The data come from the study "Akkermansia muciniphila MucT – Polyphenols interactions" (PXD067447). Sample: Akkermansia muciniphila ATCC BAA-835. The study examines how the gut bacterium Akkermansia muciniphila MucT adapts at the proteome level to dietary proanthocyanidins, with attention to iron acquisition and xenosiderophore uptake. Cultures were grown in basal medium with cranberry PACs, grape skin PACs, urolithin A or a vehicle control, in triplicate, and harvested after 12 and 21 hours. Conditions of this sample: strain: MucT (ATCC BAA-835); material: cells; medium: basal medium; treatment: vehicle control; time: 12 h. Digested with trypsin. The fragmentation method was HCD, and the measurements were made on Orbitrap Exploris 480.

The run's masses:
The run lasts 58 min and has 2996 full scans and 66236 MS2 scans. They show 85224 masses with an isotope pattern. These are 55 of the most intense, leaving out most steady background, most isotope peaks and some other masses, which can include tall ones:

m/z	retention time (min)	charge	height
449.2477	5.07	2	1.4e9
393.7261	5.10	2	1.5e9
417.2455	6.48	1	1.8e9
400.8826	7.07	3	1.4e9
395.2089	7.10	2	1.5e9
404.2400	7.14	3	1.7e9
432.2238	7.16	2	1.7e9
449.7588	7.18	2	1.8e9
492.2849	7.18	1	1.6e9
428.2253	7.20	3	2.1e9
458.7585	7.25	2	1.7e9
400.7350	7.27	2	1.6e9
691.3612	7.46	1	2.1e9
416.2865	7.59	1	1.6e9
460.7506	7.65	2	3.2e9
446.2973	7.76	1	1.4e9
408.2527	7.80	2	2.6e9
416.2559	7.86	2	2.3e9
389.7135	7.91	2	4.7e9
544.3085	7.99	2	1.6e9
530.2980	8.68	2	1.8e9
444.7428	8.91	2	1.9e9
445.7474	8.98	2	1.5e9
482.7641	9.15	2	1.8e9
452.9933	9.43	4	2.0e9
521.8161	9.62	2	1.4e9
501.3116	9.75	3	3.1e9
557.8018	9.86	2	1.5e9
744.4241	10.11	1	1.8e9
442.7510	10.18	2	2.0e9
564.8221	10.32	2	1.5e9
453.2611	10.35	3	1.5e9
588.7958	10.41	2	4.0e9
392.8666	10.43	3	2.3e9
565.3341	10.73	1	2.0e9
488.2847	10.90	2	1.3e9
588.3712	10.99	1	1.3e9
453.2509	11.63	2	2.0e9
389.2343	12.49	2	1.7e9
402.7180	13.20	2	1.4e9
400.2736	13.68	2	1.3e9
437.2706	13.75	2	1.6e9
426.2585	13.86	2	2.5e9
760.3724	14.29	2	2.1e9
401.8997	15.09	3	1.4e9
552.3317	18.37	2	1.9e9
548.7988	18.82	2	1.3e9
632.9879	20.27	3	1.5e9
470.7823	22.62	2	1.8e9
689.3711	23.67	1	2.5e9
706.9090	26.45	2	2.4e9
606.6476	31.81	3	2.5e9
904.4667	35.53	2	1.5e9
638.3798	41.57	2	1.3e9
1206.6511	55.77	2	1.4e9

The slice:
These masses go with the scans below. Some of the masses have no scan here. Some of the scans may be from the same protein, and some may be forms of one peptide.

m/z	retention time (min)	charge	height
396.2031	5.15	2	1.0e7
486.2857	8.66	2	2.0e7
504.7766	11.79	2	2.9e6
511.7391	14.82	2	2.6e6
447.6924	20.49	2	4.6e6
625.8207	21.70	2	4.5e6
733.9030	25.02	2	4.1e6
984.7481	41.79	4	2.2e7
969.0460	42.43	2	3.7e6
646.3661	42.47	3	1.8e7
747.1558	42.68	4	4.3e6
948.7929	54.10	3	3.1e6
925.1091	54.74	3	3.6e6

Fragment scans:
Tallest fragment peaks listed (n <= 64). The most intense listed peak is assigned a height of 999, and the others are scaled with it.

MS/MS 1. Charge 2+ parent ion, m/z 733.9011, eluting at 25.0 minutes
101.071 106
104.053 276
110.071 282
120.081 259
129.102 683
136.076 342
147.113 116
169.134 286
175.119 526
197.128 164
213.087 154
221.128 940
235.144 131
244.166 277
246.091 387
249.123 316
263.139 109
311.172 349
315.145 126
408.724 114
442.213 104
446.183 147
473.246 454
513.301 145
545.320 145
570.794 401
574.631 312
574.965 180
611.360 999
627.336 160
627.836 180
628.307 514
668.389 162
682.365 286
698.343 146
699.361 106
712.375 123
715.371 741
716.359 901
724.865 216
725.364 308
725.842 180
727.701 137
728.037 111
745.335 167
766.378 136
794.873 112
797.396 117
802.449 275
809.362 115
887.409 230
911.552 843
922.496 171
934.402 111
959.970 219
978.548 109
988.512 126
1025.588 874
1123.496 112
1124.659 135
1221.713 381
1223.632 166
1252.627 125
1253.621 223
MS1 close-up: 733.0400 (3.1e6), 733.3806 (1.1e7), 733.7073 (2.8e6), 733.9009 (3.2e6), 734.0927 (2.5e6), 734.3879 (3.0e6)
Best candidate: MNPVNPLRPGFPK
Confidence: 0.99
Other contenders: none found
Protein: Transglutaminase-like domain-containing protein (Amuc_0769, B2UQ69)
Peaks accounted for:
- 147.113: y1
- 244.166: y2
- 911.552: y8
- 1025.588: y9
- 513.301: y9(2+)
- 1124.659: y10
- 1221.713: y11
- 611.360: y11(2+)
- 668.389: y12(2+)
- 246.091: b2
- 442.213: b4
- 922.496: b8
- 1223.632: b11
- 129.102: y1-H2O
- 315.145: a3
- 311.172: internal NPV
- 104.053: M immonium
- 120.081: F immonium

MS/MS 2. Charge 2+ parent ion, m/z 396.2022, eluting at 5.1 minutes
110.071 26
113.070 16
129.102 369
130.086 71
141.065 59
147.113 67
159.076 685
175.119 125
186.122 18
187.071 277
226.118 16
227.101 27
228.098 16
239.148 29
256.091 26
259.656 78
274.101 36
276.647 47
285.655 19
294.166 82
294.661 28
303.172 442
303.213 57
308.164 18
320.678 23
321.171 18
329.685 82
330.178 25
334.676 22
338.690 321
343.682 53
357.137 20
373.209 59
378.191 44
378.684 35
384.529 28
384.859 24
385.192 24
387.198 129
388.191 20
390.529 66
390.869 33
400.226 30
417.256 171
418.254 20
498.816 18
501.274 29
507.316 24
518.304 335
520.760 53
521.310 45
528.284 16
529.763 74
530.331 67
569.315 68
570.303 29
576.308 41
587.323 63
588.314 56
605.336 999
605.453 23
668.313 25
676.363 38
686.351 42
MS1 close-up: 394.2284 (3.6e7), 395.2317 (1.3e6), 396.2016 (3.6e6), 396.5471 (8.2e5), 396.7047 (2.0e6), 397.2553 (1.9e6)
Best candidate: DASTNKR
Confidence: 0.90
Other contenders: none found
Protein: Transglutaminase-like domain-containing protein (Amuc_0769, B2UQ69)
Peaks accounted for:
- 175.119: y1
- 303.213: y2
- 417.256: y3
- 518.304: y4
- 259.656: y4(2+)
- 605.336: y5
- 303.172: y5(2+)
- 338.690: y6(2+)
- 187.071: b2
- 274.101: b3
- 400.226: y3-NH3
- 501.274: y4-NH3
- 587.323: y5-H2O
- 588.314: y5-NH3
- 294.166: y5-H2O(2+)
- 294.661: y5-NH3(2+)
- 329.685: y6-H2O(2+)
- 330.178: y6-NH3(2+)
- 256.091: b3-H2O
- 357.137: b4-H2O
- 159.076: a2
- 387.198: parent-H2O(2+)

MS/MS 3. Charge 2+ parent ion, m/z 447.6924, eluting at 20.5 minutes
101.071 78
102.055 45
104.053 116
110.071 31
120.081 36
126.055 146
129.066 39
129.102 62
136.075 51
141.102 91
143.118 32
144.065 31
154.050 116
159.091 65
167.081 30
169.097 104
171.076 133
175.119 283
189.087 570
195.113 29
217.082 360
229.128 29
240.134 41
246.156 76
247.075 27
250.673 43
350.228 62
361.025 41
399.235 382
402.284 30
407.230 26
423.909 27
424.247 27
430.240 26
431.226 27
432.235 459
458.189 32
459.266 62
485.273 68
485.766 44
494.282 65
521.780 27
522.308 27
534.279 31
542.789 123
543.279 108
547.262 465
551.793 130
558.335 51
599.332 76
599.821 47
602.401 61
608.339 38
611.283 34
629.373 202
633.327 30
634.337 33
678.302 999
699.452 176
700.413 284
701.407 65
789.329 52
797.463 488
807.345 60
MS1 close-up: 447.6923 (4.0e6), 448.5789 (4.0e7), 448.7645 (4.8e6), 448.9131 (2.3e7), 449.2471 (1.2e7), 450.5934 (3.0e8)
Best candidate: SEMDWAR
Confidence: 0.99
Other contenders: none found
Protein: Transglutaminase-like domain-containing protein (Amuc_0769, B2UQ69)
Peaks accounted for:
- 175.119: y1
- 246.156: y2
- 432.235: y3
- 547.262: y4
- 678.302: y5
- 807.345: y6
- 217.082: b2
- 229.128: y2-NH3
- 789.329: y6-H2O
- 189.087: a2
- 247.075: internal MD
- 102.055: E immonium
- 104.053: M immonium
- 159.091: W immonium

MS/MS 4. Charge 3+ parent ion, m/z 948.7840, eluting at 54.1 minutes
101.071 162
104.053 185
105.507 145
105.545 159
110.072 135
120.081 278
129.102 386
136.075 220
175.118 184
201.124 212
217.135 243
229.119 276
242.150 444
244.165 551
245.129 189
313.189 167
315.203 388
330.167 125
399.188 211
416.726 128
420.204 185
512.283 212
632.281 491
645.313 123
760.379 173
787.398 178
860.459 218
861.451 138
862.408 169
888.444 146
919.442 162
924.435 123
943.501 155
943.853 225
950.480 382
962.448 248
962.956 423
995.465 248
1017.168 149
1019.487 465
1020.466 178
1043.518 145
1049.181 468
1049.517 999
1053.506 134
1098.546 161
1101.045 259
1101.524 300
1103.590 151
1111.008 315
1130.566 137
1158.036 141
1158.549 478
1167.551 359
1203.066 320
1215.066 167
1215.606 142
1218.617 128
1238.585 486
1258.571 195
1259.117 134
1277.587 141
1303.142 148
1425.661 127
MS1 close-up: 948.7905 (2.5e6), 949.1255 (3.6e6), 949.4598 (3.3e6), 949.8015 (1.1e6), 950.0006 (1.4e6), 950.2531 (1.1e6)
Best candidate: LDTSLDYLSLADLFEEMQKPDC[Propionamide]AR
Confidence: 0.75
Other contenders: something unlisted - 0.25
Protein: Transglutaminase-like domain-containing protein (Amuc_0769, B2UQ69), if the peptide is right
Peaks accounted for:
- 175.118: y1
- 420.204: y3
- 632.281: y5
- 760.379: y6
- 888.444: y7
- 1019.487: y8
- 1277.587: y10
- 862.408: y14(2+)
- 962.448: y16(2+)
- 1158.036: y19(2+)
- 229.119: b2
- 330.167: b3
- 645.313: b6
- 399.188: b4-H2O
- 1098.546: b19-NH3(2+)
- 201.124: a2
- 101.071: Q immonium
- 104.053: M immonium
- 120.081: F immonium
- 136.075: Y immonium
- 962.956: y16(2+)+i

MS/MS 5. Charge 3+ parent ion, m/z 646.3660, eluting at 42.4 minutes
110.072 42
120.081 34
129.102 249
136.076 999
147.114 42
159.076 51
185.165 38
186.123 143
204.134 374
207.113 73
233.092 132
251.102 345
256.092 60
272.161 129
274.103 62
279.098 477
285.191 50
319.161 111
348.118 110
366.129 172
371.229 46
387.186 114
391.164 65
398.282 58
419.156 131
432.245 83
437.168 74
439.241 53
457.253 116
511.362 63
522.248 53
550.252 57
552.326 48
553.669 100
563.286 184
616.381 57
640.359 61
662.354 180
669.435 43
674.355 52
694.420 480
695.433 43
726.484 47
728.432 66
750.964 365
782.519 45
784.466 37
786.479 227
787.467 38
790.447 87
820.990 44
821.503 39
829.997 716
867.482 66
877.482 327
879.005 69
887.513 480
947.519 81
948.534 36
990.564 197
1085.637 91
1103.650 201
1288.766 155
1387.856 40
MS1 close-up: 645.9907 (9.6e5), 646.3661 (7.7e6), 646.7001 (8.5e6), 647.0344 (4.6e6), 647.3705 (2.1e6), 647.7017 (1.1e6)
Best candidate: YDSALVGKLISKVMLDGK
Confidence: 0.99
Other contenders: none found
Protein: Small ribosomal subunit protein uS7 (rpsG, B2UMU3)
Peaks accounted for:
- 147.114: y1
- 204.134: y2
- 319.161: y3
- 432.245: y4
- 563.286: y5
- 662.354: y6
- 790.447: y7
- 877.482: y8
- 439.241: y8(2+)
- 990.564: y9
- 1103.650: y10
- 552.326: y10(2+)
- 616.381: y11(2+)
- 1288.766: y12
- 694.420: y13(2+)
- 750.964: y14(2+)
- 786.479: y15(2+)
- 829.997: y16(2+)
- 553.669: y16(3+)
- 887.513: y17(2+)
- 279.098: b2
- 366.129: b3
- 437.168: b4
- 550.252: b5
- 947.519: b9
- 867.482: b16(2+)
- 129.102: y1-H2O
- 186.123: y2-H2O
- 1085.637: y10-H2O
- 820.990: y16-H2O(2+)
- 879.005: y17-NH3(2+)
- 348.118: b3-H2O
- 419.156: b4-H2O
- 251.102: a2
- 640.359: parent-H2O(3+)
- 159.076: internal SA
- 256.092: internal DSA-H2O
- 272.161: internal SAL
- 274.103: internal DSA
- 285.191: internal VGK
- 371.229: internal SALV
- 387.186: internal DSAL
- 136.076: Y immonium

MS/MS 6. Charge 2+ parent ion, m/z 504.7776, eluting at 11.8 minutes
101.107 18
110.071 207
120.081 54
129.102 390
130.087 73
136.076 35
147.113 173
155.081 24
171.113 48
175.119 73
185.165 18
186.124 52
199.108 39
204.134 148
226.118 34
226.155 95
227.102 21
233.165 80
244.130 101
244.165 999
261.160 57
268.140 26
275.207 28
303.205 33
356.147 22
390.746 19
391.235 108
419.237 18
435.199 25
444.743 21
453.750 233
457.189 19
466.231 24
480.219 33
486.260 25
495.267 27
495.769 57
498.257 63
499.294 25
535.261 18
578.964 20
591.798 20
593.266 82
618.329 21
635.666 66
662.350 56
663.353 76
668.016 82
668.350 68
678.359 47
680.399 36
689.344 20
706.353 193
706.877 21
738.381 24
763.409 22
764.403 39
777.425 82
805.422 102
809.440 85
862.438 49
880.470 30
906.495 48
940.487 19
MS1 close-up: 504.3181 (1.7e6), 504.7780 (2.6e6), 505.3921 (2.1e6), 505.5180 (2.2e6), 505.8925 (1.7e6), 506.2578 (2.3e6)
Best candidate: RYDSALVGK
Confidence: 0.99
Other contenders: none found
Protein: Small ribosomal subunit protein uS7 (rpsG, B2UMU3)
Peaks accounted for:
- 147.113: y1
- 204.134: y2
- 303.205: y3
- 244.165: y5(2+)
- 435.199: b3
- 593.266: b5
- 706.353: b6
- 805.422: b7
- 862.438: b8
- 129.102: y1-H2O
- 130.087: y1-NH3
- 186.124: y2-H2O
- 678.359: a6
- 777.425: a7
- 495.769: parent-H2O(2+)
- 101.107: K immonium
- 136.076: Y immonium

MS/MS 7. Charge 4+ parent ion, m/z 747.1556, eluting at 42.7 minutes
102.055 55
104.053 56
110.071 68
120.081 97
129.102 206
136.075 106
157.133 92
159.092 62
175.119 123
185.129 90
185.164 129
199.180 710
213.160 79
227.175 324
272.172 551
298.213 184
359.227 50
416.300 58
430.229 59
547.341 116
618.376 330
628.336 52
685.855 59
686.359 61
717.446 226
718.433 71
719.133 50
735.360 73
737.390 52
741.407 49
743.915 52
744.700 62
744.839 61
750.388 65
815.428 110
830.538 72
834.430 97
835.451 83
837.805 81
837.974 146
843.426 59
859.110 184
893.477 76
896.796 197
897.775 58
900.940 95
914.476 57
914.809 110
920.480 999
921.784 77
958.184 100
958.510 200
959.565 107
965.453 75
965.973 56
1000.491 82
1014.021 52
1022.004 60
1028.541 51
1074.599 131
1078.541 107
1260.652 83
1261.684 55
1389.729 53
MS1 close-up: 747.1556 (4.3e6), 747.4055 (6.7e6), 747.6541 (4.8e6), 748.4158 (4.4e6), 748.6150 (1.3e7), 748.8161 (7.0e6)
Best candidate: LIALMGRPESGTKLEEWDELVAMIKR
Confidence: 0.99
Other contenders: none found
Protein: Transglutaminase-like domain-containing protein (Amuc_0769, B2UQ69)
Peaks accounted for:
- 175.119: y1
- 416.300: y3
- 547.341: y4
- 618.376: y5
- 717.446: y6
- 359.227: y6(2+)
- 830.538: y7
- 959.565: y8
- 1074.599: y9
- 1389.729: y11
- 815.428: y21(3+)
- 859.110: y22(3+)
- 896.796: y23(3+)
- 920.480: y24(3+)
- 958.184: y25(3+)
- 227.175: b2
- 298.213: b3
- 1014.021: b18(2+)
- 1078.541: b19(2+)
- 686.359: y11-H2O(2+)
- 199.180: a2
- 157.133: internal IA-CO
- 185.129: internal IA
- 185.164: internal LV-CO
- 213.160: internal LV
- 102.055: E immonium
- 104.053: M immonium
- 159.092: W immonium

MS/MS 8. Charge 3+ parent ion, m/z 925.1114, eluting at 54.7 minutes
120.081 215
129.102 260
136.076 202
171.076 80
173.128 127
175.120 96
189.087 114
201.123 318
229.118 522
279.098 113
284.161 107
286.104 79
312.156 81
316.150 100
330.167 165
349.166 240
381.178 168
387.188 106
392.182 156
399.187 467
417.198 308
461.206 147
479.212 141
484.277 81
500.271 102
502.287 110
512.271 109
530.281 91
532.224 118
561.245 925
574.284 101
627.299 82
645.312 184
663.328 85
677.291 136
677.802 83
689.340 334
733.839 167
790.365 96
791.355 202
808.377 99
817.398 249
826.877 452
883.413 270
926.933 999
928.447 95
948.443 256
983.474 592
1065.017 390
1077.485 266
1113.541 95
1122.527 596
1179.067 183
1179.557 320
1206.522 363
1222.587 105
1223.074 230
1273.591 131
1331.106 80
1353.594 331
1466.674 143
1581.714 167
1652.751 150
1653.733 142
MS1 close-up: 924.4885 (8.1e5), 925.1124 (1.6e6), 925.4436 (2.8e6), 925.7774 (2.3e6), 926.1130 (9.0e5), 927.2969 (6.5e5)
Best candidate: LDTSLDYLSLADLFEEMQKPDCAR
Confidence: 0.99
Other contenders: none found
Protein: Transglutaminase-like domain-containing protein (Amuc_0769, B2UQ69)
Peaks accounted for:
- 175.120: y1
- 349.166: y3
- 561.245: y5
- 689.340: y6
- 817.398: y7
- 948.443: y8
- 1077.485: y9
- 1206.522: y10
- 1353.594: y11
- 677.291: y11(2+)
- 1466.674: y12
- 733.839: y12(2+)
- 1581.714: y13
- 791.355: y13(2+)
- 1652.751: y14
- 826.877: y14(2+)
- 883.413: y15(2+)
- 926.933: y16(2+)
- 983.474: y17(2+)
- 1065.017: y18(2+)
- 1122.527: y19(2+)
- 1179.067: y20(2+)
- 1222.587: y21(2+)
- 229.118: b2
- 330.167: b3
- 417.198: b4
- 530.281: b5
- 645.312: b6
- 808.377: b7
- 312.156: b3-H2O
- 399.187: b4-H2O
- 512.271: b5-H2O
- 627.299: b6-H2O
- 790.365: b7-H2O
- 201.123: a2
- 502.287: a5
- 171.076: internal TS-H2O
- 189.087: internal TS
- 279.098: internal DY
- 316.150: internal SLD
- 387.188: internal SLAD
- 392.182: internal LDY
- 479.212: internal SLDY
- 120.081: F immonium
- 136.076: Y immonium

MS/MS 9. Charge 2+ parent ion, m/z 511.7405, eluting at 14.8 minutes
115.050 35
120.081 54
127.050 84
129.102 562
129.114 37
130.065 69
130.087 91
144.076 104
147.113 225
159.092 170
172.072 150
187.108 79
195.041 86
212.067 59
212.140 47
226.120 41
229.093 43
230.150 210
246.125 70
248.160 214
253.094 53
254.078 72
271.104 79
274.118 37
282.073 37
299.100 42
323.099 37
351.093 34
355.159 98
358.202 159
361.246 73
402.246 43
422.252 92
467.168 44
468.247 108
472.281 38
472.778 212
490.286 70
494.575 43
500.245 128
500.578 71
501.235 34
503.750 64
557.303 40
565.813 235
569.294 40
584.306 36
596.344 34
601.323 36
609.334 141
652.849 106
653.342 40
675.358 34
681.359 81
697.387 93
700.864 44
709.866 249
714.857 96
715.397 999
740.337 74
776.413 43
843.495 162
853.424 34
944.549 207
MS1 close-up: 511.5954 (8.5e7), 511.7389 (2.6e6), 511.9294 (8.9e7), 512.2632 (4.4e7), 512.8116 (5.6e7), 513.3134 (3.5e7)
Best candidate: SEMDWARK
Confidence: 0.30
Other contenders: something unlisted - 0.70
Protein: Transglutaminase-like domain-containing protein (Amuc_0769, B2UQ69), if the peptide is right
Peaks accounted for:
- 147.113: y1
- 675.358: y5
- 129.102: y1-H2O
- 130.087: y1-NH3
- 129.114: R immonium
- 159.092: W immonium
Another precursor seems to contribute: NGGSSWTKPQEITK (3+, m/z 511.60): b2 172.072, b3 229.093, y2 248.160, y3 361.246, y4 490.286, y6 715.397, y7 843.495

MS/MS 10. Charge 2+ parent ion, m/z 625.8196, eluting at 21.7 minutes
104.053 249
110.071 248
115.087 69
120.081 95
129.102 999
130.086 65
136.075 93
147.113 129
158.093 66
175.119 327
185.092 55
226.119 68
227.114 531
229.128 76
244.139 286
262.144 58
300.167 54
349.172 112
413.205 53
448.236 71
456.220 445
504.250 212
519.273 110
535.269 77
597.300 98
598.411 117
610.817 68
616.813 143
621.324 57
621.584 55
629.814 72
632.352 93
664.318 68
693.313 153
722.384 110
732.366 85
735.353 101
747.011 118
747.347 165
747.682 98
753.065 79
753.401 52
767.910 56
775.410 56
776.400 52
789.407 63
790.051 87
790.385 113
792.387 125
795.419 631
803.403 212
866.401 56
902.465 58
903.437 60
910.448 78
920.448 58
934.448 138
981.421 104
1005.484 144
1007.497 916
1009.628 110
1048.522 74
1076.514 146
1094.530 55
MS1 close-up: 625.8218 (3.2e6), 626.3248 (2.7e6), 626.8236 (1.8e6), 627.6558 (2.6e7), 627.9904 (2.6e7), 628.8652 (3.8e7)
Best candidate: SRPDYLAMAAR
Confidence: 0.99
Other contenders: none found
Protein: Transglutaminase-like domain-containing protein (Amuc_0769, B2UQ69)
Peaks accounted for:
- 175.119: y1
- 448.236: y4
- 519.273: y5
- 632.352: y6
- 795.419: y7
- 910.448: y8
- 1007.497: y9
- 504.250: y9(2+)
- 244.139: b2
- 456.220: b4
- 732.366: b6
- 803.403: b7
- 934.448: b8
- 1005.484: b9
- 1076.514: b10
- 158.093: y1-NH3
- 229.128: y2-NH3
- 300.167: y3-NH3
- 227.114: b2-NH3
- 775.410: a7
- 1048.522: a10
- 616.813: parent-H2O(2+)
- 104.053: M immonium
- 136.075: Y immonium

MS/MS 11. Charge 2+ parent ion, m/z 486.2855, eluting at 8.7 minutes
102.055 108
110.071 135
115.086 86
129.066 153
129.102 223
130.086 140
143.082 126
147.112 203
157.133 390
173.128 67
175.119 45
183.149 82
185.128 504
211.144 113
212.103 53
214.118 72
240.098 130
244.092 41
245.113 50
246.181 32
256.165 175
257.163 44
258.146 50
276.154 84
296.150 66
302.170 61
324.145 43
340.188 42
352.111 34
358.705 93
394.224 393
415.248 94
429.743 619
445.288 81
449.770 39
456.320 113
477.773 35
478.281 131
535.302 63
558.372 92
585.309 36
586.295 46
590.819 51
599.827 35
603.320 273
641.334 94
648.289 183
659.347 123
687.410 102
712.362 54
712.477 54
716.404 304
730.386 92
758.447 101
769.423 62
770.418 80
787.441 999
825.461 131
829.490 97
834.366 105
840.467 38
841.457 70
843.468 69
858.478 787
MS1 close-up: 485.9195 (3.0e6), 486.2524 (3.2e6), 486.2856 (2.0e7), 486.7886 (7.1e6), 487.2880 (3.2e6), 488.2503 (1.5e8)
Best candidate: AAAAELAARK
Confidence: 0.90
Other contenders: none found
Protein: Transglutaminase-like domain-containing protein (Amuc_0769, B2UQ69)
Peaks accounted for:
- 147.112: y1
- 445.288: y4
- 558.372: y5
- 687.410: y6
- 758.447: y7
- 829.490: y8
- 415.248: y8(2+)
- 143.082: b2
- 214.118: b3
- 825.461: b9
- 129.102: y1-H2O
- 130.086: y1-NH3
- 115.086: a2
- 477.773: parent-NH3(2+)
- 102.055: E immonium
Another precursor seems to contribute: IAALQRGDK (2+, m/z 486.29): b2 185.128, b3 256.165, y5 603.320, y6 716.404, y7 787.441, y8 858.478

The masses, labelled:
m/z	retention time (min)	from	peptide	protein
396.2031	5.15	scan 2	DASTNKR	Transglutaminase-like domain-containing protein (B2UQ69)
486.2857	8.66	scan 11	AAAAELAARK	Transglutaminase-like domain-containing protein (B2UQ69)
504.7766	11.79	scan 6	RYDSALVGK	rpsG
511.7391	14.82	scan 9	SEMDWARK (only a guess)	Transglutaminase-like domain-containing protein (B2UQ69), if the peptide is right
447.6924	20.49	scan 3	SEMDWAR	Transglutaminase-like domain-containing protein (B2UQ69)
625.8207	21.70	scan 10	SRPDYLAMAAR	Transglutaminase-like domain-containing protein (B2UQ69)
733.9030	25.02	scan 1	MNPVNPLRPGFPK	Transglutaminase-like domain-containing protein (B2UQ69)
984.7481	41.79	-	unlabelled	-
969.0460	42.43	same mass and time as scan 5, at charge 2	YDSALVGKLISKVMLDGK	rpsG
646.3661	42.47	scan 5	YDSALVGKLISKVMLDGK	rpsG
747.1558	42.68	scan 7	LIALMGRPESGTKLEEWDELVAMIKR	Transglutaminase-like domain-containing protein (B2UQ69)
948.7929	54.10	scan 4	LDTSLDYLSLADLFEEMQKPDC[Propionamide]AR (uncertain)	Transglutaminase-like domain-containing protein (B2UQ69), if the peptide is right
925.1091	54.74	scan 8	LDTSLDYLSLADLFEEMQKPDCAR	Transglutaminase-like domain-containing protein (B2UQ69)

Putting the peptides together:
- Scans 1, 2, 3, 7, 8, 10 and 11: 7 peptides of Transglutaminase-like domain-containing protein (Amuc_0769, B2UQ69). These scans cover residues 1-13, 48-57, 362-368, 496-519, 539-564, 568-578 and 589-595 of its 742 residues. Scans 4 and 9 may belong here too.
- Scans 5 and 6: 2 peptides of Small ribosomal subunit protein uS7 (rpsG, B2UMU3). These scans cover residues 17-35 of its 157 residues.